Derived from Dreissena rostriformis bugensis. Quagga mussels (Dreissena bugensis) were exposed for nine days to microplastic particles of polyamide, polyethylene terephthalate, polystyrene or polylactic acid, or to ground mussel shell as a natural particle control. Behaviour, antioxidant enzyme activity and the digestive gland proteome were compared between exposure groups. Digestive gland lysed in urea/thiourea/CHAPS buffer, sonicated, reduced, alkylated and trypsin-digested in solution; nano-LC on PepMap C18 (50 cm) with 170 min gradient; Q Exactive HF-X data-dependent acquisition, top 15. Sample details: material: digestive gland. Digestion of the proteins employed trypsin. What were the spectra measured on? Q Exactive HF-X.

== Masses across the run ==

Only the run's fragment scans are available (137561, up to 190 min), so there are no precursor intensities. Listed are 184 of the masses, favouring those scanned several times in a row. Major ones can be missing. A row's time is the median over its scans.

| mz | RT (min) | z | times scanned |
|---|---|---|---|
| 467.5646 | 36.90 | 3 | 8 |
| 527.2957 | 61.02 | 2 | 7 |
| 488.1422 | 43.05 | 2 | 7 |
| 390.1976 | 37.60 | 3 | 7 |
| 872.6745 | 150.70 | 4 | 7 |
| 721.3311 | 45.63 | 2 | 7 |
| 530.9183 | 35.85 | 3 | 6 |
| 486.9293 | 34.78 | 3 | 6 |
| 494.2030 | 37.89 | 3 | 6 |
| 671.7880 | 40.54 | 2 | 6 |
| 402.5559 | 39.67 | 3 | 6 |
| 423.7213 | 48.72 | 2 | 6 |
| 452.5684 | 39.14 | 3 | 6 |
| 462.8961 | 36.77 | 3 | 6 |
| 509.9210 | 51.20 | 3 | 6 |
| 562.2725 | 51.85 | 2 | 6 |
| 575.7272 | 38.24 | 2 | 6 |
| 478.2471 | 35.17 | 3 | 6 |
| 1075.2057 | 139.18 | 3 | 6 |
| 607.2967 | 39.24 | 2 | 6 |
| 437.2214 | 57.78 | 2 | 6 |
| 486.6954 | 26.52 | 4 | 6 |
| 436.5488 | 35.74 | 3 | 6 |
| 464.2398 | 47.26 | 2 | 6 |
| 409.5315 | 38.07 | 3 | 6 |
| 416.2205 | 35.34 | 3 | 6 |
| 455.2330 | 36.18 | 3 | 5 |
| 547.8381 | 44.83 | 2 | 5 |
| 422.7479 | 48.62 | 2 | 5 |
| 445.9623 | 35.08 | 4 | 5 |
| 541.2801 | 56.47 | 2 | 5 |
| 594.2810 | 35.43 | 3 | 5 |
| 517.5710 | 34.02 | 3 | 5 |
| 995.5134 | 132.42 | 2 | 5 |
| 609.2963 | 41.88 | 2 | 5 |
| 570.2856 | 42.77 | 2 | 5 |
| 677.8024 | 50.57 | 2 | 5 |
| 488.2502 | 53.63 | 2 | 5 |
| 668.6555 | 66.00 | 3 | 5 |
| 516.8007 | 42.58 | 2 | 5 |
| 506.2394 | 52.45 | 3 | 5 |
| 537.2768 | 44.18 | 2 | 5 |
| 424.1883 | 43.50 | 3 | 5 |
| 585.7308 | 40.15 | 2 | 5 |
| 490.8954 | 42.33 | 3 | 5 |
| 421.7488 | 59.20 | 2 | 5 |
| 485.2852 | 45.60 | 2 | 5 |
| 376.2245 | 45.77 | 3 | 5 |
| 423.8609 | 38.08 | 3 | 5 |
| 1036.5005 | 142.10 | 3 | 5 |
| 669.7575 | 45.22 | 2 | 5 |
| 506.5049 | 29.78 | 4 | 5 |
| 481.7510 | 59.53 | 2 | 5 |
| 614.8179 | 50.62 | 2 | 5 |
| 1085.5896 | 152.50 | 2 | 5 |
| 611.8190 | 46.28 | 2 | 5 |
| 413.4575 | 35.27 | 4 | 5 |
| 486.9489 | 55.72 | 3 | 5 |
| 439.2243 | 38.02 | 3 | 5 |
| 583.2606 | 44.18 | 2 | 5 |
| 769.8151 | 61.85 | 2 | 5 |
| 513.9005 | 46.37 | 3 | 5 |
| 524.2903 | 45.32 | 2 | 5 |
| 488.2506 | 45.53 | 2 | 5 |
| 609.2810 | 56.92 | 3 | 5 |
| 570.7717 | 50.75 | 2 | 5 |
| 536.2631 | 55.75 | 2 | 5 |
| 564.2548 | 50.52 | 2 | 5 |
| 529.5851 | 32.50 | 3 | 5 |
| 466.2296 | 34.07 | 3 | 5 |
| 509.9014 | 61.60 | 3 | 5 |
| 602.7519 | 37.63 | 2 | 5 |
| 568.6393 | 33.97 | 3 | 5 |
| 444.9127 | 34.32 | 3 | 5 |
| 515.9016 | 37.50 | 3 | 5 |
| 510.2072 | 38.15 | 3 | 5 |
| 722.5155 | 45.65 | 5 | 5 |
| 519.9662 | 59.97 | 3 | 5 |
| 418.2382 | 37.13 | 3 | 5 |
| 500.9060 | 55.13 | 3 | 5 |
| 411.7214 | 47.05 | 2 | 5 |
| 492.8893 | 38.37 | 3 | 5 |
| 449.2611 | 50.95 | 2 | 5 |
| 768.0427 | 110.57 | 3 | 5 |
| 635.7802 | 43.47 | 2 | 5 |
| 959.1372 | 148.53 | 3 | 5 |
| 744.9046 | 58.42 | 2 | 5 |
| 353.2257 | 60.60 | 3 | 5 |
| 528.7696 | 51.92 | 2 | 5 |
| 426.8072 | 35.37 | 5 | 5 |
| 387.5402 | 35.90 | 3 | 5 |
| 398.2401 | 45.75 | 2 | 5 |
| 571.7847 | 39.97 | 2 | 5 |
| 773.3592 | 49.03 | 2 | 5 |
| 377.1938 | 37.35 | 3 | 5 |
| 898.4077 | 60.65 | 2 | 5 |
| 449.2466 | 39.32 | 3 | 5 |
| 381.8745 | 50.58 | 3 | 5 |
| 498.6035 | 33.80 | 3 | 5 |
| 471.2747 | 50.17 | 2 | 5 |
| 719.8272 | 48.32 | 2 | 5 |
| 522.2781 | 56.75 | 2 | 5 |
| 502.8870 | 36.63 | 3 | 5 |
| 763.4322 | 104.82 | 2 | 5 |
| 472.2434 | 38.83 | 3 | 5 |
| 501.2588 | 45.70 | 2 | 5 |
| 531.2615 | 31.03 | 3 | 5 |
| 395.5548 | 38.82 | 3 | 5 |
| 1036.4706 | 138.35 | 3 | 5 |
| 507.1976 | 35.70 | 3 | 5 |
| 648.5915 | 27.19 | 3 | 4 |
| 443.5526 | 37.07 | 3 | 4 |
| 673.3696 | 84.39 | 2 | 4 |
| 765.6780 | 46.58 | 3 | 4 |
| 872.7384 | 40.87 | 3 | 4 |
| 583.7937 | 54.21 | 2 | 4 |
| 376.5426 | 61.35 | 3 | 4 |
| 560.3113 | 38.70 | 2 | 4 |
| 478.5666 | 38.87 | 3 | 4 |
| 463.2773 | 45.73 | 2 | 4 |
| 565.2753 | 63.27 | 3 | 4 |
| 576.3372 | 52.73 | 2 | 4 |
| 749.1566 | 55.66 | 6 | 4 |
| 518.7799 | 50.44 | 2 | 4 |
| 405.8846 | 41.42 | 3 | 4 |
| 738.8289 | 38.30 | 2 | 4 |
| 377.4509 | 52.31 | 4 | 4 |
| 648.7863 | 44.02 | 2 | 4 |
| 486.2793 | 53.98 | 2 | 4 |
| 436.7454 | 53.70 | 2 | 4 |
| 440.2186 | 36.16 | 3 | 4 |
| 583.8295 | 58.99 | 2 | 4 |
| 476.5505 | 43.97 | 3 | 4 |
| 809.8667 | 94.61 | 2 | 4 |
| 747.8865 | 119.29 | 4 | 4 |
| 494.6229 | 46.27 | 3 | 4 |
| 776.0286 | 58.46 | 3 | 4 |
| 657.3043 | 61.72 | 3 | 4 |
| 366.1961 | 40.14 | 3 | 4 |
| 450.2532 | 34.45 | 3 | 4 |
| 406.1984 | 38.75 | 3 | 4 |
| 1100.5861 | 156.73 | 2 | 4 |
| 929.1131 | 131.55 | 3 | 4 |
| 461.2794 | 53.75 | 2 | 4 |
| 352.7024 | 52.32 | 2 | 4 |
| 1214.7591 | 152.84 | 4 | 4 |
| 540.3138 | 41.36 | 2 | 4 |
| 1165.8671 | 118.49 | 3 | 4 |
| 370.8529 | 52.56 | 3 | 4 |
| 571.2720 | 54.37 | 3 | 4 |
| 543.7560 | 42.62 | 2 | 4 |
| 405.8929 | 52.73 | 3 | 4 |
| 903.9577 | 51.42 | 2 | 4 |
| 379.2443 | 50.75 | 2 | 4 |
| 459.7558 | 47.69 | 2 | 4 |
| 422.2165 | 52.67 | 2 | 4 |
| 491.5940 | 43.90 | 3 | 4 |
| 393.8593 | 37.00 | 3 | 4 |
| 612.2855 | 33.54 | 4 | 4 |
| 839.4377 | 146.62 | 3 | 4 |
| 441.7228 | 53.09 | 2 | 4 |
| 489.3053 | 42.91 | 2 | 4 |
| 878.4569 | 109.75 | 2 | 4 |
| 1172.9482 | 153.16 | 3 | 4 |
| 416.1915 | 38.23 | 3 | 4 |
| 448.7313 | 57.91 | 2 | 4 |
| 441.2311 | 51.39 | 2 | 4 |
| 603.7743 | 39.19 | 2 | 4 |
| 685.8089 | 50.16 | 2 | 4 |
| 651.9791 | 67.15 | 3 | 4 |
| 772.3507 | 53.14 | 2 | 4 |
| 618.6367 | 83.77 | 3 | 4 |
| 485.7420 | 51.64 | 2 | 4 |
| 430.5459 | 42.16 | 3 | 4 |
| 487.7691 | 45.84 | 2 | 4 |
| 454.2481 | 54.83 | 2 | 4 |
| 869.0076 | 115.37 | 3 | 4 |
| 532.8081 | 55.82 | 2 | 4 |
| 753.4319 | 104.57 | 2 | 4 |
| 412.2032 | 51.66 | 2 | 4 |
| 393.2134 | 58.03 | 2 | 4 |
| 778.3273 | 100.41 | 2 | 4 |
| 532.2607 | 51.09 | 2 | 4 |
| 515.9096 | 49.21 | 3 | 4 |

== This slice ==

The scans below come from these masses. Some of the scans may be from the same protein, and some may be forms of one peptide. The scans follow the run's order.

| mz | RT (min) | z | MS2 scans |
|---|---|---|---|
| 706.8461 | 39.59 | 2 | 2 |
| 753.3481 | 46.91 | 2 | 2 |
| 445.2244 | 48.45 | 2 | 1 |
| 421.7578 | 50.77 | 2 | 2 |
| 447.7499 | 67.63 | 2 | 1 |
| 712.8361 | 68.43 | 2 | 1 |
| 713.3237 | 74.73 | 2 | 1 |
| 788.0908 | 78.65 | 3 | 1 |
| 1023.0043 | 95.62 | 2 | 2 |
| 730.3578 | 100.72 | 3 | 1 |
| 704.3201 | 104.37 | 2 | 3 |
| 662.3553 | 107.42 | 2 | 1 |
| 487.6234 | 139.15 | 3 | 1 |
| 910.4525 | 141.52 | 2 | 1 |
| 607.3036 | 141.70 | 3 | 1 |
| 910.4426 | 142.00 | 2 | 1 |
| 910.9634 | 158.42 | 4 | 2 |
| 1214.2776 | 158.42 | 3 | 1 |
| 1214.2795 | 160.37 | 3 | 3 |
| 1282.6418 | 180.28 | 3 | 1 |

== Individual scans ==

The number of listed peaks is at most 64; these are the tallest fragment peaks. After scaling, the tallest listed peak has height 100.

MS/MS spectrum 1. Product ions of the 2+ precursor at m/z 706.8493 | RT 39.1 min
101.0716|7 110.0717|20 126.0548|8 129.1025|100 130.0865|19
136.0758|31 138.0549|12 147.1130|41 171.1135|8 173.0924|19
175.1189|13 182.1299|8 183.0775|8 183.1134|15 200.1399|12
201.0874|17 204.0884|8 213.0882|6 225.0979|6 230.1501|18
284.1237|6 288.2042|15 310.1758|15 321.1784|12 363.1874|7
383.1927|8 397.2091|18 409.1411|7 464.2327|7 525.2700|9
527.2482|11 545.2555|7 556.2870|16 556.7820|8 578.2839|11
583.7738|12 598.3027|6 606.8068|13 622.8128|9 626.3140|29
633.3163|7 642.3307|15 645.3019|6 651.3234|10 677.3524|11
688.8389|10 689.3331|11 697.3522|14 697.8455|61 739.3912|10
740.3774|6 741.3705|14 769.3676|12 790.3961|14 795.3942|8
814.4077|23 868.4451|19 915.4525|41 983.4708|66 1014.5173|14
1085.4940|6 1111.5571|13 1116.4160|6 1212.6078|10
Likeliest peptide: EATKDEITQSYK (confidence 99%)
Labelled peaks: 101.07 (Q immonium), 129.10 (y(1)-H2O), 130.09 (y(1)-NH3), 136.08 (Y immonium), 147.11 (y(1)), 173.09 (a(2)), 183.08 (b(2)-H2O), 201.09 (b(2)), 230.15 (internal-TK), 284.12 (b(3)-H2O), 310.18 (y(2)), 397.21 (y(3)), 525.27 (y(4)), 527.25 (b(5)-H2O), 545.26 (b(5)), 556.29 (y(9)(2+)), 598.30 (y(10)-NH3(2+)), 606.81 (y(10)(2+)), 626.31 (y(5)), 633.32 (y(11)-H2O(2+)), 642.33 (y(11)(2+)), 697.85 (parent-H2O(2+)), 739.39 (y(6)), 769.37 (b(7)-H2O), 868.45 (y(7)), 983.47 (y(8)), 1085.49 (b(10)-H2O), 1111.56 (y(9)), 1212.61 (y(10))

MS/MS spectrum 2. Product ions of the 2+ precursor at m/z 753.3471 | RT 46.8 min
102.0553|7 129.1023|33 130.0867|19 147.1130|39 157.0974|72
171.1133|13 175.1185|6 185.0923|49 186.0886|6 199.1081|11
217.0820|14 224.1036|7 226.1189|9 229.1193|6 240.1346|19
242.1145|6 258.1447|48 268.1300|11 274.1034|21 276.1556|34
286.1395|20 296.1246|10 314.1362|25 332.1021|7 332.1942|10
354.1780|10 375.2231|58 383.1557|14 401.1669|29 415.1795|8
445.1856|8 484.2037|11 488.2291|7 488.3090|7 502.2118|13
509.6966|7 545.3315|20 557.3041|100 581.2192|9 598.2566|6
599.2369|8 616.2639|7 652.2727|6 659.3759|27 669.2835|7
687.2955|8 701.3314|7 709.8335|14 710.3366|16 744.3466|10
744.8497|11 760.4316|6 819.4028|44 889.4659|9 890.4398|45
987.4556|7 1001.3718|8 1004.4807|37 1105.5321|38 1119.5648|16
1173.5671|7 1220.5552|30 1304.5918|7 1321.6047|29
Likeliest peptide: SPTDTNAC(cam)NGIVEK (confidence 99%)
Labelled peaks: 102.06 (E immonium), 129.10 (y(1)-H2O), 130.09 (y(1)-NH3), 147.11 (y(1)), 157.10 (a(2)), 171.11 (internal-GI), 185.09 (b(2)), 186.09 (internal-NA), 199.11 (internal-PT), 217.08 (internal-TD), 229.12 (internal-VE), 258.14 (a(3)), 268.13 (b(3)-H2O), 276.16 (y(2)), 286.14 (b(3)), 296.12 (internal-PTD-H2O), 314.14 (internal-PTD), 332.10 (internal-C(cam)NG), 375.22 (y(3)), 383.16 (b(4)-H2O), 401.17 (b(4)), 415.18 (internal-PTDT), 445.19 (internal-C(cam)NGI), 484.20 (b(5)-H2O), 488.31 (y(4)), 502.21 (b(5)), 545.33 (y(5)), 599.24 (b(6)-NH3), 616.26 (b(6)), 659.38 (y(6)), 669.28 (b(7)-H2O), 687.30 (b(7)), 709.83 (y(13)(2+)), 710.34 (y(13)(2+) 13C), 744.35 (parent-H2O(2+)), 744.85 (parent-H2O(2+) 13C), 819.40 (y(7)), 890.44 (y(8)), 987.46 (y(9)-NH3), 1001.37 (b(10)-NH3), 1004.48 (y(9)), 1105.53 (y(10)), 1220.56 (y(11)), 1321.60 (y(12))

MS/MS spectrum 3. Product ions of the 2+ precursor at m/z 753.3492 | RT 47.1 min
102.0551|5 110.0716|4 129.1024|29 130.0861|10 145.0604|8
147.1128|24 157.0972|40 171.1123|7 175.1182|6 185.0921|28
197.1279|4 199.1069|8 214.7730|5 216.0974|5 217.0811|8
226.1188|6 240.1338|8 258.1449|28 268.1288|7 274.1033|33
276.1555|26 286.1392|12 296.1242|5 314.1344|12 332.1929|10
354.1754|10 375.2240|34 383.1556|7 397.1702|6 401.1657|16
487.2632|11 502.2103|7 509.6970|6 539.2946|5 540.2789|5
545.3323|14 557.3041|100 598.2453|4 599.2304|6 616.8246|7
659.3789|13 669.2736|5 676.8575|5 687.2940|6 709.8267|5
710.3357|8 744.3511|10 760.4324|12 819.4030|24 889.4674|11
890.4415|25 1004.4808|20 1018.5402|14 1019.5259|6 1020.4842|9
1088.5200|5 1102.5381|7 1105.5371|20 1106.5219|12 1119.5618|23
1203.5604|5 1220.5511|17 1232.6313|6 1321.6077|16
Same precursor as scan 2 and at about the same time. Shared peaks include scan 2's y(6), y(7), y(8), y(9), y(10), y(11), y(12) and y(13)(2+).
Likeliest peptide: SPTDTNAC(cam)NGIVEK (confidence 99%)
Labelled peaks: 102.06 (E immonium), 129.10 (y(1)-H2O), 130.09 (y(1)-NH3), 147.11 (y(1)), 157.10 (a(2)), 171.11 (internal-GI), 185.09 (b(2)), 199.11 (internal-PT), 216.10 (internal-TN), 217.08 (internal-TD), 258.14 (a(3)), 268.13 (b(3)-H2O), 276.16 (y(2)), 286.14 (b(3)), 296.12 (internal-PTD-H2O), 314.13 (internal-PTD), 375.22 (y(3)), 383.16 (b(4)-H2O), 401.17 (b(4)), 502.21 (b(5)), 545.33 (y(5)), 598.25 (b(6)-H2O), 599.23 (b(6)-NH3), 659.38 (y(6)), 687.29 (b(7)), 709.83 (y(13)(2+)), 744.35 (parent-H2O(2+)), 819.40 (y(7)), 890.44 (y(8)), 1004.48 (y(9)), 1105.54 (y(10)), 1220.55 (y(11)), 1321.61 (y(12))

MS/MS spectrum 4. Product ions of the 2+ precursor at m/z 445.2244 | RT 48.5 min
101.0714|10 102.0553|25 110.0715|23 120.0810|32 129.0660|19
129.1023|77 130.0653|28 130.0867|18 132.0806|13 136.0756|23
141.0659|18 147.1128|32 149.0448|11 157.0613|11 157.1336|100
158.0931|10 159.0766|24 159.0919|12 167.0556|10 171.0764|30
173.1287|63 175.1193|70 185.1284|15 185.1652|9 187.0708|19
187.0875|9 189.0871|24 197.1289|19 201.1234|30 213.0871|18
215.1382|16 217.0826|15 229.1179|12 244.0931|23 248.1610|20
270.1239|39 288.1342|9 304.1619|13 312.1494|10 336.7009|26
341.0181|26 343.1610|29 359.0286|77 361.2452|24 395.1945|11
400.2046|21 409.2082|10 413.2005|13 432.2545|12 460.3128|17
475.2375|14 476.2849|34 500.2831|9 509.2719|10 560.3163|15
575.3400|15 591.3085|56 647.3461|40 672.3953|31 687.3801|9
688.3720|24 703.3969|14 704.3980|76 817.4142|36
Likeliest peptide: not identified

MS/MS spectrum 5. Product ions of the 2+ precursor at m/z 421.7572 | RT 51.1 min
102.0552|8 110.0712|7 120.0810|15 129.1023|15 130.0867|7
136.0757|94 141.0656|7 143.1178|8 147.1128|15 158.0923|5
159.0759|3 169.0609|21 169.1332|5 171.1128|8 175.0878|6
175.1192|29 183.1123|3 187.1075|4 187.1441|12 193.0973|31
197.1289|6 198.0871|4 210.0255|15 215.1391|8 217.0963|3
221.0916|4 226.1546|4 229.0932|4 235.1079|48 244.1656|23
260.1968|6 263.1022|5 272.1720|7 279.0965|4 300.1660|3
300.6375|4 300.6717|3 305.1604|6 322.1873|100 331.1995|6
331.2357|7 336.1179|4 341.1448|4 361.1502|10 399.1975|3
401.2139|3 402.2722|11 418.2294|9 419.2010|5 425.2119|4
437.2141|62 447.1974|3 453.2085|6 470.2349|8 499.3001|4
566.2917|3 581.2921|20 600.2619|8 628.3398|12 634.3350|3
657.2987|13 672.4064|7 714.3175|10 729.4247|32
Likeliest peptide: LGGNVAALK (confidence 90%)
Labelled peaks: 129.10 (y(1)-H2O), 130.09 (y(1)-NH3), 143.12 (a(2)), 147.11 (y(1)), 171.11 (b(2)), 260.20 (y(2)), 331.24 (y(3)), 402.27 (y(4)), 566.29 (b(7)-NH3), 672.41 (y(7)), 729.42 (y(8))

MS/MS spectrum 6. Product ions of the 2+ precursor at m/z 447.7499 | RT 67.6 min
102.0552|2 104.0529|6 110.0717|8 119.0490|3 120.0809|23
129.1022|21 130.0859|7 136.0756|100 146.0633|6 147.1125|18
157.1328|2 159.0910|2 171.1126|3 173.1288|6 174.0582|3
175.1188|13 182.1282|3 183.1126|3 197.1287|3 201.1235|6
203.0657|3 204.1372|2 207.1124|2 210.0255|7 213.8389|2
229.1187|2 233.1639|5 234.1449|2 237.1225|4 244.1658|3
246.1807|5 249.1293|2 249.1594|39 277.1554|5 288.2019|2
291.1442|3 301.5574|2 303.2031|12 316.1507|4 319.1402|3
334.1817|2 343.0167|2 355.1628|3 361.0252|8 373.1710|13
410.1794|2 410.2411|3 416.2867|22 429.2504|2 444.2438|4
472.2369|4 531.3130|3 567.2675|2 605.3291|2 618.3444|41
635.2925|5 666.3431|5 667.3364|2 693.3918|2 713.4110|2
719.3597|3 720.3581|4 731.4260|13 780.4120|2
Likeliest peptide: YLSDLGVK (confidence 99%)
Labelled peaks: 129.10 (y(1)-H2O), 130.09 (y(1)-NH3), 136.08 (Y immonium), 147.11 (y(1)), 171.11 (internal-LG), 173.13 (internal-LS-CO), 183.11 (internal-LS-H2O), 201.12 (internal-LS), 203.07 (internal-SD), 229.12 (internal-DL), 246.18 (y(2)), 249.16 (a(2)), 277.16 (b(2)), 303.20 (y(3)), 316.15 (internal-LSD), 373.17 (internal-SDLG), 416.29 (y(4)), 531.31 (y(5)), 618.34 (y(6)), 713.41 (y(7)-H2O), 731.43 (y(7))

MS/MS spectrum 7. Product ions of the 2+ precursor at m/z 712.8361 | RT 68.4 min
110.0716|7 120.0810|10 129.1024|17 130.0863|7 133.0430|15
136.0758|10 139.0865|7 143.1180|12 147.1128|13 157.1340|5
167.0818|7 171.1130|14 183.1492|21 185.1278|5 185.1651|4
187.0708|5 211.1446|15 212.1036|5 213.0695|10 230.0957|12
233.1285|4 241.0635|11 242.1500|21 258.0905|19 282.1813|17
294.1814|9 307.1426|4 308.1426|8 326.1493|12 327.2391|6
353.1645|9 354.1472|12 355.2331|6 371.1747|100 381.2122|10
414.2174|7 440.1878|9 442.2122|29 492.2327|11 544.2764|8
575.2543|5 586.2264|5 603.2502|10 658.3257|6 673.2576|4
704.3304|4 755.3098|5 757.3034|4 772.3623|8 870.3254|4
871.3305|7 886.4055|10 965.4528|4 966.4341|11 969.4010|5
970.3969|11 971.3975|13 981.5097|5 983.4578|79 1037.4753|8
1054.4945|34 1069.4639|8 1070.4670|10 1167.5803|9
Likeliest peptide: C(cam)PIAPNNNYSFK (confidence 99%)
Labelled peaks: 120.08 (F immonium), 129.10 (y(1)-H2O), 130.09 (y(1)-NH3), 133.04 (a(1)), 136.08 (Y immonium), 147.11 (y(1)), 157.13 (internal-IA-CO), 183.15 (internal-PI-CO), 185.13 (internal-IA), 211.14 (internal-PI), 212.10 (internal-PN), 230.10 (a(2)), 258.09 (b(2)), 282.18 (internal-PIA), 294.18 (y(2)), 353.16 (b(3)-H2O), 371.17 (b(3)), 381.21 (y(3)), 414.22 (a(4)), 440.19 (internal-PNNN), 442.21 (b(4)), 492.23 (y(8)(2+)), 544.28 (y(4)), 603.25 (internal-PNNNY), 658.33 (y(5)), 772.36 (y(6)), 886.41 (y(7)), 965.45 (y(8)-H2O), 966.43 (y(8)-NH3), 983.46 (y(8)), 1037.48 (y(9)-NH3), 1054.49 (y(9)), 1167.58 (y(10))

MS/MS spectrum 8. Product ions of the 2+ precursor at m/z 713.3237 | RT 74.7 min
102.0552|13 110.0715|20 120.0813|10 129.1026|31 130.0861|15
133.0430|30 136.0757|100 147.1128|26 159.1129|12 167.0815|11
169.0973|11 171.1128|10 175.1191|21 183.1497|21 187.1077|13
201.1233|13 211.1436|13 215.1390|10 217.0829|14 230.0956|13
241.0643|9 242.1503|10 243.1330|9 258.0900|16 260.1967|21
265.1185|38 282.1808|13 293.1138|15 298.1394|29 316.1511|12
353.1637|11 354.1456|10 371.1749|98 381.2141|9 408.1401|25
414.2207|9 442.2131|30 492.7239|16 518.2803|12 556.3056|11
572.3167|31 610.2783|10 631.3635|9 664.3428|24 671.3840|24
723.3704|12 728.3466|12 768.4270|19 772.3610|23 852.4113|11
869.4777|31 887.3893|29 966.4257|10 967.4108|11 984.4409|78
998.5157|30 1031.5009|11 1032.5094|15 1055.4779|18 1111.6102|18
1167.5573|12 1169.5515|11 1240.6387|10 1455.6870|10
Relative to scan 7, this peptide measures about 0.98 Da heavier. Recurring here: scan 7's b(2), b(3), b(4), y(1), y(3) and y(6). Moved by the same mass, divided by the ion's charge: that scan's y(7) to 887.39, y(8) to 984.44, y(8)(2+) to 492.72, y(9) to 1055.48.
Likeliest peptide: C(cam)PIAPN(deam)NNYSFK (confidence 85%); alternatively C(cam)PIAPNN(deam)NYSFK (confidence 5%); alternatively C(cam)PIAPNNN(deam)YSFK (confidence 5%)
These differ only in where the modification sits.
Labelled peaks (best match): 120.08 (F immonium), 129.10 (y(1)-H2O), 130.09 (y(1)-NH3), 133.04 (a(1)), 136.08 (Y immonium), 147.11 (y(1)), 169.10 (internal-AP), 183.15 (internal-PI-CO), 211.14 (internal-PI), 230.10 (a(2)), 258.09 (b(2)), 282.18 (internal-PIA), 353.16 (b(3)-H2O), 371.17 (b(3)), 381.21 (y(3)), 442.21 (b(4)), 492.72 (y(8)(2+)), 772.36 (y(6)), 887.39 (y(7)), 966.43 (y(8)-H2O), 967.41 (y(8)-NH3), 984.44 (y(8)), 1055.48 (y(9))

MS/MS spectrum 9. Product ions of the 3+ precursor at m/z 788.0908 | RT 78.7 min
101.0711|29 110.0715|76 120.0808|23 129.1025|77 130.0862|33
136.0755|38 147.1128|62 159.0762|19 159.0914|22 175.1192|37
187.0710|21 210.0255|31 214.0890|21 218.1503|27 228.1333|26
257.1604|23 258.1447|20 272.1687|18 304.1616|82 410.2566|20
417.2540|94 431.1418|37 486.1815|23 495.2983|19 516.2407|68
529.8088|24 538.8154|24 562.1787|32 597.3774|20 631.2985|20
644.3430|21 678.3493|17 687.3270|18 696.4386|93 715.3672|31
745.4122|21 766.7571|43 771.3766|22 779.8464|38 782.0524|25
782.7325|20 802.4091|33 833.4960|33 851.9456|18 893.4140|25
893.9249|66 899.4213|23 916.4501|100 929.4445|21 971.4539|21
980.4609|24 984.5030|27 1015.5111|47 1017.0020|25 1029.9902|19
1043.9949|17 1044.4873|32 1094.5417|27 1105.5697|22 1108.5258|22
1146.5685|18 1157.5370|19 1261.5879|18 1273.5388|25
Likeliest peptide: IRDIVVHVGSLNMHDSQELAK selected as M+1 (confidence 75%); alternatively IRDIVVHVGSLN(deam)MHDSQELAK (confidence 5%); alternatively other (confidence 20%)
The extra dalton could be deamidation or an isotope peak.
Labelled peaks (best match): 101.07 (Q immonium), 110.07 (H immonium), 129.10 (y(1)-H2O), 130.09 (y(1)-NH3), 147.11 (y(1)), 218.15 (y(2)), 258.14 (internal-GSL), 417.25 (b(7)(2+)), 495.30 (b(9)(2+)), 529.81 (b(10)-H2O(2+)), 538.82 (b(10)(2+)), 597.38 (b(5)), 696.44 (b(6)), 833.50 (b(7))

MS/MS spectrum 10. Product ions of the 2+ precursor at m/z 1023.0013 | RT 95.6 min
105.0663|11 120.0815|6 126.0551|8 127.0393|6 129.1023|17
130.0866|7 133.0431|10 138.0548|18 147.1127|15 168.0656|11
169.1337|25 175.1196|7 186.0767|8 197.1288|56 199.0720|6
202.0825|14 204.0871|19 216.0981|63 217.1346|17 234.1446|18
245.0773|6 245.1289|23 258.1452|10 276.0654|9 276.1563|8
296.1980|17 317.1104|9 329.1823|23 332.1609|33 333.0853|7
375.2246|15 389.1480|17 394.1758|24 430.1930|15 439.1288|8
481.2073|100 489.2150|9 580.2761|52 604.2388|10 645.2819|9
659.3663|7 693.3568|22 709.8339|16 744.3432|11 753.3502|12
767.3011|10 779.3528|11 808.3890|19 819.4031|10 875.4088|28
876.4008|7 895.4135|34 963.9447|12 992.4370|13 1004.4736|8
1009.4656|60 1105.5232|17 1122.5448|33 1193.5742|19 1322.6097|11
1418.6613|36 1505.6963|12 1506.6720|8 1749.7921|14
Compared with scan 3, this peptide measures about 539.30 Da heavier. Recurring here: that scan's y(1), y(2), y(3), y(6), y(7), y(9), y(10) and y(13)(2+).
Likeliest peptide: VPVPFSPTDTNAC(cam)NGIVEK (confidence 99%)
Labelled peaks: 120.08 (F immonium), 129.10 (y(1)-H2O), 130.09 (y(1)-NH3), 133.04 (C(cam) immonium), 147.11 (y(1)), 169.13 (a(2)), 197.13 (b(2)), 258.15 (y(2)-H2O), 276.16 (y(2)), 296.20 (b(3)), 332.16 (internal-PFS), 375.22 (y(3)), 659.37 (y(6)), 709.83 (y(13)(2+)), 744.34 (y(14)-H2O(2+)), 753.35 (y(14)(2+)), 819.40 (y(7)), 875.41 (y(16)(2+)), 1004.47 (y(9)), 1105.52 (y(10)), 1418.66 (y(13)), 1505.70 (y(14)), 1749.79 (y(16))

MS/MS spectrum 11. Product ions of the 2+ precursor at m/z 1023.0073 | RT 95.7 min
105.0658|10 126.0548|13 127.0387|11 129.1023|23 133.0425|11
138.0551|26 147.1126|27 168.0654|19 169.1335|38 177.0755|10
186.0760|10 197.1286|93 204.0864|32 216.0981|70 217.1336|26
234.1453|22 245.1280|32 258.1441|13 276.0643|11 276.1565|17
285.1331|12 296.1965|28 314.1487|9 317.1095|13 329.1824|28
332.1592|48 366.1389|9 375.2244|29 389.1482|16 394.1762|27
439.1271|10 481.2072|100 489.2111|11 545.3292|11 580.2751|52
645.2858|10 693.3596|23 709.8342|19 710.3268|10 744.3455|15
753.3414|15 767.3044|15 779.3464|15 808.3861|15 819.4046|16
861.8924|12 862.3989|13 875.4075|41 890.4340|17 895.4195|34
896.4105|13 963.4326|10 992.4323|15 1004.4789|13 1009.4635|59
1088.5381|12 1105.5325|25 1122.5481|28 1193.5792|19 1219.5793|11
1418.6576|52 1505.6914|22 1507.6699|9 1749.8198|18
The same precursor as scan 10 and at about the same time. The peaks in common include scan 10's y(9), y(10), y(13), y(13)(2+), y(14), y(14)(2+), y(16) and y(16)(2+).
Likeliest peptide: VPVPFSPTDTNAC(cam)NGIVEK (confidence 99%)
Labelled peaks: 129.10 (y(1)-H2O), 133.04 (C(cam) immonium), 147.11 (y(1)), 169.13 (a(2)), 197.13 (b(2)), 258.14 (y(2)-H2O), 276.16 (y(2)), 296.20 (b(3)), 314.15 (internal-PFS-H2O), 332.16 (internal-PFS), 375.22 (y(3)), 545.33 (y(5)), 645.29 (internal-PFSPTD), 709.83 (y(13)(2+)), 744.35 (y(14)-H2O(2+)), 753.34 (y(14)(2+)), 819.40 (y(7)), 875.41 (y(16)(2+)), 890.43 (y(8)), 1004.48 (y(9)), 1105.53 (y(10)), 1418.66 (y(13)), 1505.69 (y(14)), 1749.82 (y(16))

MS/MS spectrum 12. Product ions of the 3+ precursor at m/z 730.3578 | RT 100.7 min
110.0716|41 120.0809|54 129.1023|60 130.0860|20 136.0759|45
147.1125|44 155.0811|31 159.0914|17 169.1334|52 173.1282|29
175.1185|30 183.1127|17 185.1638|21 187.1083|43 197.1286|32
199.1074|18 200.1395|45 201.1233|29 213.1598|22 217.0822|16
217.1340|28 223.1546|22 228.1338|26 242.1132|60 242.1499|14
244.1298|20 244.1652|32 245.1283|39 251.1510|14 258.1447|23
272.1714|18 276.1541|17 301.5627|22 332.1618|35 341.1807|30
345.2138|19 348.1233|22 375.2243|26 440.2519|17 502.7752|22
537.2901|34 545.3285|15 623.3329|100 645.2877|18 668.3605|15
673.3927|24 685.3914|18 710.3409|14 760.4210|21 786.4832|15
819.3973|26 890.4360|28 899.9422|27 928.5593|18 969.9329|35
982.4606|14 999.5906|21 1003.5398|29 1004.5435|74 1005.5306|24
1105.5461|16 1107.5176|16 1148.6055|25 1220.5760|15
Compared with scan 11, this peptide measures about 144.05 Da heavier. Shared peaks include that scan's y(1), y(2), y(3), y(5), y(7), y(8) and y(10). Shifted by that mass: that scan's b(2) to 341.18 (b(4) here), b(3) to 440.25 (b(5) here).
Likeliest peptide: SGVPVPFSPTDTNAC(cam)NGIVEK (confidence 99%)
Labelled peaks: 120.08 (F immonium), 129.10 (y(1)-H2O), 130.09 (y(1)-NH3), 147.11 (y(1)), 244.13 (b(3)), 258.14 (y(2)-H2O), 276.15 (y(2)), 341.18 (b(4)), 375.22 (y(3)), 440.25 (b(5)), 545.33 (y(5)), 819.40 (y(7)), 890.44 (y(8)), 1105.55 (y(10)), 1220.58 (y(11))

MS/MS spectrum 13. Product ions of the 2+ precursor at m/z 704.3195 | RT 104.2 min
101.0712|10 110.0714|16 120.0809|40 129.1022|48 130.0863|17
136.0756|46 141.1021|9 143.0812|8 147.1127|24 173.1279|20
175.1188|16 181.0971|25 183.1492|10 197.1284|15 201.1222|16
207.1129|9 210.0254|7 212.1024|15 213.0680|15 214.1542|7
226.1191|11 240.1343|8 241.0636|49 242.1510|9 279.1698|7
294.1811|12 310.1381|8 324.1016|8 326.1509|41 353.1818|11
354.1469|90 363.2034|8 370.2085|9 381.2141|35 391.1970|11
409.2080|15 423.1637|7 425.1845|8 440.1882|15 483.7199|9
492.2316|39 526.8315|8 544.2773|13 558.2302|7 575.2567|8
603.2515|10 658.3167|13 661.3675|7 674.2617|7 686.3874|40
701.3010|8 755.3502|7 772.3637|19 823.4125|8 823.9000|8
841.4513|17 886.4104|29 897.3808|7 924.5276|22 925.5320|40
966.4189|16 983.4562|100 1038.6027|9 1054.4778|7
Compared with scan 7, this peptide measures about 17.03 Da lighter. The peaks in common include that scan's y(2), y(3), y(4), y(5), y(6), y(7), y(8) and y(8)(2+). Shifted by that mass: scan 7's b(2) to 241.06, b(3) to 354.15, b(4) to 425.18.
Likeliest peptide: C(pyrocam)PIAPNNNYSFK (confidence 75%); alternatively other (confidence 25%)
Labelled peaks: 120.08 (F immonium), 129.10 (y(1)-H2O), 130.09 (y(1)-NH3), 136.08 (Y immonium), 147.11 (y(1)), 212.10 (internal-PN), 213.07 (a(2)), 241.06 (b(2)), 294.18 (y(2)), 326.15 (a(3)), 354.15 (b(3)), 363.20 (y(3)-H2O), 381.21 (y(3)), 425.18 (b(4)), 440.19 (internal-PNNN), 483.72 (y(8)-NH3(2+)), 492.23 (y(8)(2+)), 544.28 (y(4)), 603.25 (internal-PNNNY), 658.32 (y(5)), 772.36 (y(6)), 886.41 (y(7)), 966.42 (y(8)-NH3), 983.46 (y(8))

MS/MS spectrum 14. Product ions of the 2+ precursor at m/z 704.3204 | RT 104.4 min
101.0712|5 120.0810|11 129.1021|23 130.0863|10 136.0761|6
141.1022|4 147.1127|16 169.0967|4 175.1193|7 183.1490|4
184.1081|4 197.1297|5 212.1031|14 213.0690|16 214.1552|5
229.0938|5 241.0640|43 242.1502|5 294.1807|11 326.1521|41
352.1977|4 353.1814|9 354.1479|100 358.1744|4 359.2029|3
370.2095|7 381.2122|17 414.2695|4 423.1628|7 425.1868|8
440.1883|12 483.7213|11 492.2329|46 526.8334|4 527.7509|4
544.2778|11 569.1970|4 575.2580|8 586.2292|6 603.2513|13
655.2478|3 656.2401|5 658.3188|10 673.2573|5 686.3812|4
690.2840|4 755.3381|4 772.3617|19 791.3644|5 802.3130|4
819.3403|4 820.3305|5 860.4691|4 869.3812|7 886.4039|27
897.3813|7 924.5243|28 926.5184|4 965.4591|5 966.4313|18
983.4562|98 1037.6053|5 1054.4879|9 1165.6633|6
Against scan 7, the neutral mass is about 17.03 Da lighter. Shared peaks include scan 7's y(3), y(4), y(5), y(6), y(7), y(8), y(8)(2+) and y(9). Shifted by that mass: scan 7's b(2) to 241.06, b(3) to 354.15, b(4) to 425.19.
Likeliest peptide: C(pyrocam)PIAPNNNYSFK (confidence 75%); alternatively other (confidence 25%)
Labelled peaks: 120.08 (F immonium), 129.10 (y(1)-H2O), 130.09 (y(1)-NH3), 136.08 (Y immonium), 141.10 (internal-AP-CO), 147.11 (y(1)), 169.10 (internal-AP), 184.11 (internal-PN-CO), 212.10 (internal-PN), 213.07 (a(2)), 229.09 (internal-NN), 241.06 (b(2)), 294.18 (y(2)), 326.15 (a(3)), 354.15 (b(3)), 381.21 (y(3)), 425.19 (b(4)), 440.19 (internal-PNNN), 483.72 (y(8)-NH3(2+)), 492.23 (y(8)(2+)), 527.75 (y(9)(2+)), 544.28 (y(4)), 603.25 (internal-PNNNY), 658.32 (y(5)), 690.28 (internal-PNNNYS), 755.34 (y(6)-NH3), 772.36 (y(6)), 869.38 (y(7)-NH3), 886.40 (y(7)), 966.43 (y(8)-NH3), 983.46 (y(8)), 1054.49 (y(9))

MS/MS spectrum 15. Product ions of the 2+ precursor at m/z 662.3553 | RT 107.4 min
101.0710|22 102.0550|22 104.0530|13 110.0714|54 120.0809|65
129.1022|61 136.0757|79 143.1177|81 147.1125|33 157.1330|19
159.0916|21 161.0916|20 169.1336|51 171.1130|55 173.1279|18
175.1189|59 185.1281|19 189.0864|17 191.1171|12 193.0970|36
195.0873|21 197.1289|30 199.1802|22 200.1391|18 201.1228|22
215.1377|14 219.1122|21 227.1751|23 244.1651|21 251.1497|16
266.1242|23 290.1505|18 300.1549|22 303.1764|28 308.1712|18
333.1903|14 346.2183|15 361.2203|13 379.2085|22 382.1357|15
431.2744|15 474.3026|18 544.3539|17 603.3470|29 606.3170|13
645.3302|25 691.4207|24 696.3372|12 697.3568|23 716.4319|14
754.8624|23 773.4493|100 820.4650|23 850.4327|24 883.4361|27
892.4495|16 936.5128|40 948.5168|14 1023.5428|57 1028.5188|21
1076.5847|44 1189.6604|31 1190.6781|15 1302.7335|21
Likeliest peptide: GLESYGLEIVSR selected as M+1 (confidence 99%)
Labelled peaks: 102.06 (E immonium), 136.08 (Y immonium), 143.12 (a(2)), 171.11 (b(2)), 175.12 (y(1)), 300.15 (b(3)), 361.22 (y(3)), 474.30 (y(4)), 603.35 (y(5)), 716.43 (y(6)), 773.45 (y(7)), 936.51 (y(8)), 1023.54 (y(9))

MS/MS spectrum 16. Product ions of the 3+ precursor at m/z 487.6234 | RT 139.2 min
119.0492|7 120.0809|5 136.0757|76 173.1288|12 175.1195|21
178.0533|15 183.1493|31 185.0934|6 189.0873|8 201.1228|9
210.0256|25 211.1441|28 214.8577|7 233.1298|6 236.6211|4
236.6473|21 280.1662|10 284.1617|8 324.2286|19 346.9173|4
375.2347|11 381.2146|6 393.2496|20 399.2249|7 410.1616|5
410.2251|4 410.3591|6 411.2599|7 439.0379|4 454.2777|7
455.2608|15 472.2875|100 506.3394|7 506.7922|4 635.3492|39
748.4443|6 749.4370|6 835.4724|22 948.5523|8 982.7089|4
Likeliest peptide: TSLPVKSIYPSLR (confidence 90%)
Labelled peaks: 136.08 (Y immonium), 173.13 (internal-SL-CO), 175.12 (y(1)), 183.15 (internal-LP-CO), 185.09 (internal-PS), 189.09 (b(2)), 201.12 (internal-SL), 211.14 (internal-LP), 236.65 (y(4)(2+)), 284.16 (b(3)-H2O), 375.23 (y(3)), 381.21 (b(4)-H2O), 399.22 (b(4)), 454.28 (y(4)-H2O), 455.26 (y(4)-NH3), 472.29 (y(4)), 635.35 (y(5)), 748.44 (y(6)), 835.47 (y(7))

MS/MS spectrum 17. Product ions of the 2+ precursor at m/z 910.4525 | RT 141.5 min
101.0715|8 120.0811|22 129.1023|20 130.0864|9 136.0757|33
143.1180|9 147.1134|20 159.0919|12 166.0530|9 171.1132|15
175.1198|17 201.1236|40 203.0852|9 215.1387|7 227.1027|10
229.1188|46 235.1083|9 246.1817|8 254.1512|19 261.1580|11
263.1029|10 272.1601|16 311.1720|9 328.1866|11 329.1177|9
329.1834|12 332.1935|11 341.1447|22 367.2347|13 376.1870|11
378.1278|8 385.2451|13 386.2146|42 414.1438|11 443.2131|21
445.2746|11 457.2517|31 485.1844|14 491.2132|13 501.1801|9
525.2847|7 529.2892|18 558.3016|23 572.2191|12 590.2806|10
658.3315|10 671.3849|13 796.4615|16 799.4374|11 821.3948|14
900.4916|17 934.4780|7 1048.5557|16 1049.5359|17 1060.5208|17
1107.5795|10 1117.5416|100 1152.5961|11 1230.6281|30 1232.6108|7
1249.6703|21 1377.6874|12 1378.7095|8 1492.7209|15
Likeliest peptide: DLVDFLGC(cam)TQLTAPNR (confidence 99%)
Labelled peaks: 101.07 (Q immonium), 120.08 (F immonium), 143.12 (internal-LG-CO), 171.11 (internal-LG), 175.12 (y(1)), 201.12 (a(2)), 215.14 (internal-LT), 229.12 (b(2)), 235.11 (internal-DF-CO), 261.16 (internal-FL), 263.10 (internal-DF), 328.19 (b(3)), 376.19 (internal-DFL), 386.21 (y(3)), 443.21 (b(4)), 457.25 (y(4)), 558.30 (y(5)), 590.28 (b(5)), 671.38 (y(6)), 799.44 (y(7)), 900.49 (y(8)), 1060.52 (y(9)), 1117.54 (y(10)), 1230.63 (y(11)), 1377.69 (y(12)), 1492.72 (y(13))

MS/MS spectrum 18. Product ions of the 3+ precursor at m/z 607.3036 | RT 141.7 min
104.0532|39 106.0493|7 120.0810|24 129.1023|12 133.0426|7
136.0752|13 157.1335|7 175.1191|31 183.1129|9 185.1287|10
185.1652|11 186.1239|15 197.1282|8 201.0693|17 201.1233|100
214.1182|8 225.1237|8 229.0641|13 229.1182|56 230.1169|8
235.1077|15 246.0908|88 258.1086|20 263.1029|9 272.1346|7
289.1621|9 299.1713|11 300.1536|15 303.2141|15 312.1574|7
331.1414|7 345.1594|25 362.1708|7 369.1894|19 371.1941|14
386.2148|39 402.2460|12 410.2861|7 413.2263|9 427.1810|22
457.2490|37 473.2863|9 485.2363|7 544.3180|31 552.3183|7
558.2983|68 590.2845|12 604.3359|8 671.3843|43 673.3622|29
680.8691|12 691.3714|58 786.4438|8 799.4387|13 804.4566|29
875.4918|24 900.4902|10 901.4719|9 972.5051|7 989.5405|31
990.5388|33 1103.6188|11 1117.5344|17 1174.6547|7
The same neutral mass as scan 17, in a different charge state and at about the same time. The peaks in common include that scan's y(1), y(3), y(4), y(5), y(6), y(7), y(8) and y(10).
Likeliest peptide: DLVDFLGC(cam)TQLTAPNR (confidence 99%)
Labelled peaks: 120.08 (F immonium), 133.04 (C(cam) immonium), 175.12 (y(1)), 201.12 (a(2)), 229.12 (b(2)), 272.13 (y(2)-NH3), 289.16 (y(2)), 331.14 (internal-LGC(cam)), 362.17 (internal-VDF), 369.19 (y(3)-NH3), 386.21 (y(3)), 457.25 (y(4)), 558.30 (y(5)), 590.28 (b(5)), 671.38 (y(6)), 799.44 (y(7)), 900.49 (y(8)), 1117.53 (y(10))
Another precursor seems to contribute: MNVLADALNAISTAEKR, charge 3, m/z 606.33; its peaks: 246.09 (b(2)), 303.21 (y(2)), 345.16 (b(3)), 691.37 (y(6)), 804.46 (y(7)), 875.49 (y(8)), 989.54 (y(9))

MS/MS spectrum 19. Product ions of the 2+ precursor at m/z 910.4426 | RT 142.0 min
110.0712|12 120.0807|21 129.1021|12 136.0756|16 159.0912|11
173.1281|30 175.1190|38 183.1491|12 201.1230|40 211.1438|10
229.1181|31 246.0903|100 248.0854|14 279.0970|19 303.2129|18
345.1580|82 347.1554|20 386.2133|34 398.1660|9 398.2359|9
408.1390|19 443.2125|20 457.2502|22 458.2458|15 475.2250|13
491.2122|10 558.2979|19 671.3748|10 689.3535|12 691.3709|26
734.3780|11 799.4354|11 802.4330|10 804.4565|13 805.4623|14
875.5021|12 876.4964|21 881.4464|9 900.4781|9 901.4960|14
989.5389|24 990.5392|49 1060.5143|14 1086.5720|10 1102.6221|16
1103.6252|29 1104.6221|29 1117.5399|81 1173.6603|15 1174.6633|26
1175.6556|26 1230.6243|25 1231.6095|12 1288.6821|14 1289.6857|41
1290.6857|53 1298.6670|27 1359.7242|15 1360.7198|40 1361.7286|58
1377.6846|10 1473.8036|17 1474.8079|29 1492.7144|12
The same neutral mass as scan 18, at another charge and at about the same time. The peaks in common include that scan's y(1), y(3), y(4), y(5), y(6), y(7), y(8) and y(10).
Likeliest peptide: DLVDFLGC(cam)TQLTAPNR (confidence 90%)
Labelled peaks: 120.08 (F immonium), 175.12 (y(1)), 201.12 (a(2)), 229.12 (b(2)), 386.21 (y(3)), 443.21 (b(4)), 457.25 (y(4)), 558.30 (y(5)), 671.37 (y(6)), 689.35 (y(12)(2+)), 799.44 (y(7)), 900.48 (y(8)), 1060.51 (y(9)), 1117.54 (y(10)), 1230.62 (y(11)), 1377.68 (y(12)), 1492.71 (y(13))

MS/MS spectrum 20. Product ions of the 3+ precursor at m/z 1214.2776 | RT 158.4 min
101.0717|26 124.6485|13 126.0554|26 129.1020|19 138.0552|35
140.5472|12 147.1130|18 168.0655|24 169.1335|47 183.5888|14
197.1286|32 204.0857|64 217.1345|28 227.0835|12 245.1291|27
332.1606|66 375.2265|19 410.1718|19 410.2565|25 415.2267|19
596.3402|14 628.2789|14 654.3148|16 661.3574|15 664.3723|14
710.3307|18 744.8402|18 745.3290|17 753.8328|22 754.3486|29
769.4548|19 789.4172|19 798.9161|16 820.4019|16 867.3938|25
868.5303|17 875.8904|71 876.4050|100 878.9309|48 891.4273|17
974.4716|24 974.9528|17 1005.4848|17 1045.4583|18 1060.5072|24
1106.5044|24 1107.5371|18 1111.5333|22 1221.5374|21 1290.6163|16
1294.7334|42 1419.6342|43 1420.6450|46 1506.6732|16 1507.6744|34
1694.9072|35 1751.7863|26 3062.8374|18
Likeliest peptide: TSQSQLTSVVHGILSGVPVPFSPTDTNAC(cam)N(deam)GIVEK (confidence 85%); alternatively other (confidence 15%)
Labelled peaks: 101.07 (Q immonium), 129.10 (y(1)-H2O), 147.11 (y(1)), 332.16 (internal-PFS), 375.23 (y(3)), 710.33 (y(13)(2+)), 744.84 (y(14)-H2O(2+)), 745.33 (y(14)-NH3(2+)), 753.83 (y(14)(2+)), 789.42 (b(16)-H2O(2+)), 820.40 (y(7)), 867.39 (y(16)-NH3(2+)), 875.89 (y(16)(2+)), 891.43 (y(8)), 1005.48 (y(9)), 1106.50 (y(10)), 1221.54 (y(11)), 1419.63 (y(13)), 1420.65 (y(13) 13C), 1506.67 (y(14)), 1694.91 (b(17))

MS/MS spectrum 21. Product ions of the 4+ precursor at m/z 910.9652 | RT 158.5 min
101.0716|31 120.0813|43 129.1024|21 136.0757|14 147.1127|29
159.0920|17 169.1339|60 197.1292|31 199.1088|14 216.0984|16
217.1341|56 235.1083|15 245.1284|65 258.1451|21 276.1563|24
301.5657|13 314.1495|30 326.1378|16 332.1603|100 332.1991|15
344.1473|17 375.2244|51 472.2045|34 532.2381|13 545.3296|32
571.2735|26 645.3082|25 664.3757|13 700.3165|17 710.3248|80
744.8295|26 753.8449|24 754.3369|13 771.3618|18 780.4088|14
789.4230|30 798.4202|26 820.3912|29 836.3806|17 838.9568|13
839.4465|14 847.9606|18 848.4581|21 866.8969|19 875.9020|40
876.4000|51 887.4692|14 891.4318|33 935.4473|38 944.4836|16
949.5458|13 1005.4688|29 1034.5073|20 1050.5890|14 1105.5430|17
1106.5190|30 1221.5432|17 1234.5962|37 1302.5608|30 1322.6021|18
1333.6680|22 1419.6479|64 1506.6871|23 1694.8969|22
Same neutral mass as scan 20, at another charge and at about the same time. Shared peaks include that scan's y(9), y(10), y(11), y(13), y(13)(2+), y(14), y(14)(2+) and y(16)(2+).
Likeliest peptide: TSQSQLTSVVHGILSGVPVPFSPTDTNAC(cam)N(deam)GIVEK (confidence 90%)
Labelled peaks: 101.07 (Q immonium), 120.08 (F immonium), 129.10 (y(1)-H2O), 147.11 (y(1)), 169.13 (internal-VP-CO), 197.13 (internal-VP), 199.11 (internal-PT), 216.10 (internal-SQ), 217.13 (internal-PF-CO), 235.11 (internal-FS), 245.13 (internal-PF), 258.15 (y(2)-H2O), 276.16 (y(2)), 314.15 (internal-PFS-H2O), 332.16 (internal-PFS), 375.22 (y(3)), 532.24 (b(5)), 545.33 (y(5)), 710.32 (y(13)(2+)), 744.83 (y(14)-H2O(2+)), 753.84 (y(14)(2+)), 789.42 (b(16)-H2O(2+)), 798.42 (b(16)(2+)), 820.39 (y(7)), 838.96 (b(17)-H2O(2+)), 839.45 (b(17)-NH3(2+)), 847.96 (b(17)(2+)), 848.46 (b(17)(2+) 13C), 866.90 (y(16)-H2O(2+)), 875.90 (y(16)(2+)), 876.40 (y(16)(2+) 13C), 887.47 (b(18)-H2O(2+)), 891.43 (y(8)), 1005.47 (y(9)), 1106.52 (y(10)), 1221.54 (y(11)), 1322.60 (y(12)), 1419.65 (y(13)), 1506.69 (y(14)), 1694.90 (b(17))

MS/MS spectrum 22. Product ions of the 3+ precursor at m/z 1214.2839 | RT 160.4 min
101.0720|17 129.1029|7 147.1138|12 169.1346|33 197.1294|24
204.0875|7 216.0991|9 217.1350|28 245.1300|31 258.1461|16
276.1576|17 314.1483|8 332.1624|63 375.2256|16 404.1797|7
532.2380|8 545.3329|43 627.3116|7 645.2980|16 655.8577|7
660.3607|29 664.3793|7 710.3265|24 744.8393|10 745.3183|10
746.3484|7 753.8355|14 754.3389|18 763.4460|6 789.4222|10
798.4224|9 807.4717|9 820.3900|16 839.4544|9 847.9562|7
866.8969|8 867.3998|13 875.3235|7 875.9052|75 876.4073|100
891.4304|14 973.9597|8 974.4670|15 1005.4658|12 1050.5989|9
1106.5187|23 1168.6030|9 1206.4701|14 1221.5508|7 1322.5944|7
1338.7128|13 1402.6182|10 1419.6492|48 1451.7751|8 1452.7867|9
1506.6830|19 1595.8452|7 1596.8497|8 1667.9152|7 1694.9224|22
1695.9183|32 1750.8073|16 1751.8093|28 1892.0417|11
Same neutral mass as scan 21, at another charge, but 2 min later. Recurring here: scan 21's y(10), y(11), y(12), y(13), y(13)(2+), y(14), y(14)(2+) and y(16)(2+).
Likeliest peptide: TSQSQLTSVVHGILSGVPVPFSPTDTNAC(cam)N(deam)GIVEK (confidence 99%)
Labelled peaks: 101.07 (Q immonium), 129.10 (y(1)-H2O), 147.11 (y(1)), 169.13 (internal-VP-CO), 197.13 (internal-VP), 216.10 (internal-SQ), 217.14 (internal-PF-CO), 245.13 (internal-PF), 258.15 (y(2)-H2O), 276.16 (y(2)), 332.16 (internal-PFS), 375.23 (y(3)), 404.18 (b(4)), 532.24 (b(5)), 545.33 (y(5)), 627.31 (b(6)-H2O), 660.36 (y(6)), 710.33 (y(13)(2+)), 744.84 (y(14)-H2O(2+)), 753.84 (y(14)(2+)), 754.34 (y(14)(2+) 13C), 789.42 (b(16)-H2O(2+)), 798.42 (b(16)(2+)), 820.39 (y(7)), 839.45 (b(17)-NH3(2+)), 847.96 (b(17)(2+)), 866.90 (y(16)-H2O(2+)), 867.40 (y(16)-NH3(2+)), 875.91 (y(16)(2+)), 876.41 (y(16)(2+) 13C), 891.43 (y(8)), 973.96 (y(18)(2+)), 974.47 (y(18)(2+) 13C), 1005.47 (y(9)), 1106.52 (y(10)), 1168.60 (b(11)), 1221.55 (y(11)), 1322.59 (y(12)), 1338.71 (b(13)), 1402.62 (y(13)-NH3), 1419.65 (y(13)), 1451.78 (b(14)), 1452.79 (b(14) 13C), 1506.68 (y(14)), 1595.85 (b(16)), 1596.85 (b(16) 13C), 1694.92 (b(17)), 1695.92 (b(17) 13C), 1750.81 (y(16)), 1751.81 (y(16) 13C)

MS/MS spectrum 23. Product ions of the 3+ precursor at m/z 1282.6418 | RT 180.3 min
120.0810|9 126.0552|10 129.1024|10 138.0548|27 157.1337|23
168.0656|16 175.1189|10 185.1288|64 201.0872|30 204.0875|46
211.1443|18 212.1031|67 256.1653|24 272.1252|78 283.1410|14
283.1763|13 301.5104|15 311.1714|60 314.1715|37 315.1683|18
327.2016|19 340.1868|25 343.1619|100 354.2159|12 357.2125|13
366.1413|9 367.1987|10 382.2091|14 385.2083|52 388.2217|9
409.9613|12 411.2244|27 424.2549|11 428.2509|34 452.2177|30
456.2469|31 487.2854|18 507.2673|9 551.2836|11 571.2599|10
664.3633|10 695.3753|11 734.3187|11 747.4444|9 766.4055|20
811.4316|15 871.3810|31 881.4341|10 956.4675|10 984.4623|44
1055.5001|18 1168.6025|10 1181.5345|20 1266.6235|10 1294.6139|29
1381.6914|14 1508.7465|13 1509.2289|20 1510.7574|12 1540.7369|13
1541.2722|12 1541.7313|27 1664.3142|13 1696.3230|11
Likeliest peptide: IAEAAPNVPFYYYHIPTMTGVEVNIEDFLVM(ox)ASK (confidence 90%)
Labelled peaks: 120.08 (F immonium), 129.10 (y(1)-H2O), 157.13 (a(2)), 185.13 (b(2)), 272.13 (internal-AEA), 283.14 (internal-APN), 311.17 (internal-PNV), 314.17 (b(3)), 327.20 (internal-VNI), 343.16 (internal-EVN), 357.21 (a(4)), 367.20 (b(4)-H2O), 382.21 (internal-APNV), 385.21 (b(4)), 428.25 (a(5)), 452.22 (y(4)), 456.25 (b(5)), 487.29 (y(5)-CH4SO), 551.28 (y(5)), 664.36 (y(6)), 734.32 (internal-PFYYY), 766.41 (b(8)), 811.43 (y(7)), 871.38 (internal-PFYYYH), 1055.50 (y(9)), 1168.60 (y(10)), 1381.69 (y(12)), 1508.75 (y(26)-CH4SO(2+)), 1509.23 (b(27)-H2O(2+)), 1510.76 (y(13)), 1540.74 (y(26)(2+))

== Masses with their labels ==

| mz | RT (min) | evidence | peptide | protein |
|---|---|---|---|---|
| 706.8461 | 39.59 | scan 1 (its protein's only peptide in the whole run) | EATKDEITQSYK | J domain-containing protein (A0A9D4DT80) (rests on one peptide) |
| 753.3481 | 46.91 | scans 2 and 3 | SPTDTNAC(cam)NGIVEK | MD-2-related lipid-recognition domain-containing protein (A0A9D4QY75) |
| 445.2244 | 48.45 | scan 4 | no label | - |
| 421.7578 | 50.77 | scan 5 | LGGNVAALK | N-acetylneuraminate lyase (A0A9D4IDS4) |
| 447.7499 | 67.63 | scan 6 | YLSDLGVK | N-acetylneuraminate lyase (A0A9D4IDS4) |
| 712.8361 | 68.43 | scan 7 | C(cam)PIAPNNNYSFK | MD-2-related lipid-recognition domain-containing protein (A0A9D4QY75) |
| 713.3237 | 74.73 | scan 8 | C(cam)PIAPN(deam)NNYSFK (site uncertain) | MD-2-related lipid-recognition domain-containing protein (A0A9D4QY75) |
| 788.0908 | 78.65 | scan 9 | IRDIVVHVGSLNMHDSQELAK selected as M+1 (uncertain) | N-acetylneuraminate lyase (A0A9D4IDS4), if the peptide is right |
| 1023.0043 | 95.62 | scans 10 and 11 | VPVPFSPTDTNAC(cam)NGIVEK | MD-2-related lipid-recognition domain-containing protein (A0A9D4QY75) |
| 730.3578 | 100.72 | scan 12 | SGVPVPFSPTDTNAC(cam)NGIVEK | MD-2-related lipid-recognition domain-containing protein (A0A9D4QY75) |
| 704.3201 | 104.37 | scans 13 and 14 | C(pyrocam)PIAPNNNYSFK (uncertain) | MD-2-related lipid-recognition domain-containing protein (A0A9D4QY75), if the peptide is right |
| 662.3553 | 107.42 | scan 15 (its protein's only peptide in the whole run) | GLESYGLEIVSR selected as M+1 | J domain-containing protein (A0A9D4DT80) (rests on one peptide) |
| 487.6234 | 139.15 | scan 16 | TSLPVKSIYPSLR | MD-2-related lipid-recognition domain-containing protein (A0A9D4QY75) |
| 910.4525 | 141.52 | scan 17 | DLVDFLGC(cam)TQLTAPNR | N-acetylneuraminate lyase (A0A9D4IDS4) |
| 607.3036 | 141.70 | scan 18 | DLVDFLGC(cam)TQLTAPNR | N-acetylneuraminate lyase (A0A9D4IDS4) |
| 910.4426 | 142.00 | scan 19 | DLVDFLGC(cam)TQLTAPNR | N-acetylneuraminate lyase (A0A9D4IDS4) |
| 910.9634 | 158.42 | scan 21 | TSQSQLTSVVHGILSGVPVPFSPTDTNAC(cam)N(deam)GIVEK | MD-2-related lipid-recognition domain-containing protein (A0A9D4QY75) |
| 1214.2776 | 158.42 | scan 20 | TSQSQLTSVVHGILSGVPVPFSPTDTNAC(cam)N(deam)GIVEK | MD-2-related lipid-recognition domain-containing protein (A0A9D4QY75) |
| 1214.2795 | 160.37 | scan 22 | TSQSQLTSVVHGILSGVPVPFSPTDTNAC(cam)N(deam)GIVEK | MD-2-related lipid-recognition domain-containing protein (A0A9D4QY75) |
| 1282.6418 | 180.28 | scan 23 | IAEAAPNVPFYYYHIPTMTGVEVNIEDFLVM(ox)ASK | N-acetylneuraminate lyase (A0A9D4IDS4) |

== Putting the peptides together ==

- Scans 1 and 15: 2 peptides of J domain-containing protein (DPMN_189894, A0A9D4DT80, Dreissena polymorpha). These scans cover residues 26-37 and 87-98 of its 569 residues.
- Scans 2, 3, 7, 8, 10, 11, 12, 16, 20, 21 and 22: 6 peptides of MD-2-related lipid-recognition domain-containing protein (DPMN_088796, A0A9D4QY75, Dreissena polymorpha). These scans cover residues 64-123 of its 149 residues. Scans 13 and 14 may belong here too.
- Scans 5, 6, 17, 18, 19 and 23: 4 peptides of N-acetylneuraminate lyase (DPMN_169901, A0A9D4IDS4, Dreissena polymorpha). These scans cover residues 37-44, 133-166, 180-195 and 269-277 of its 347 residues. Scan 9 may belong here too.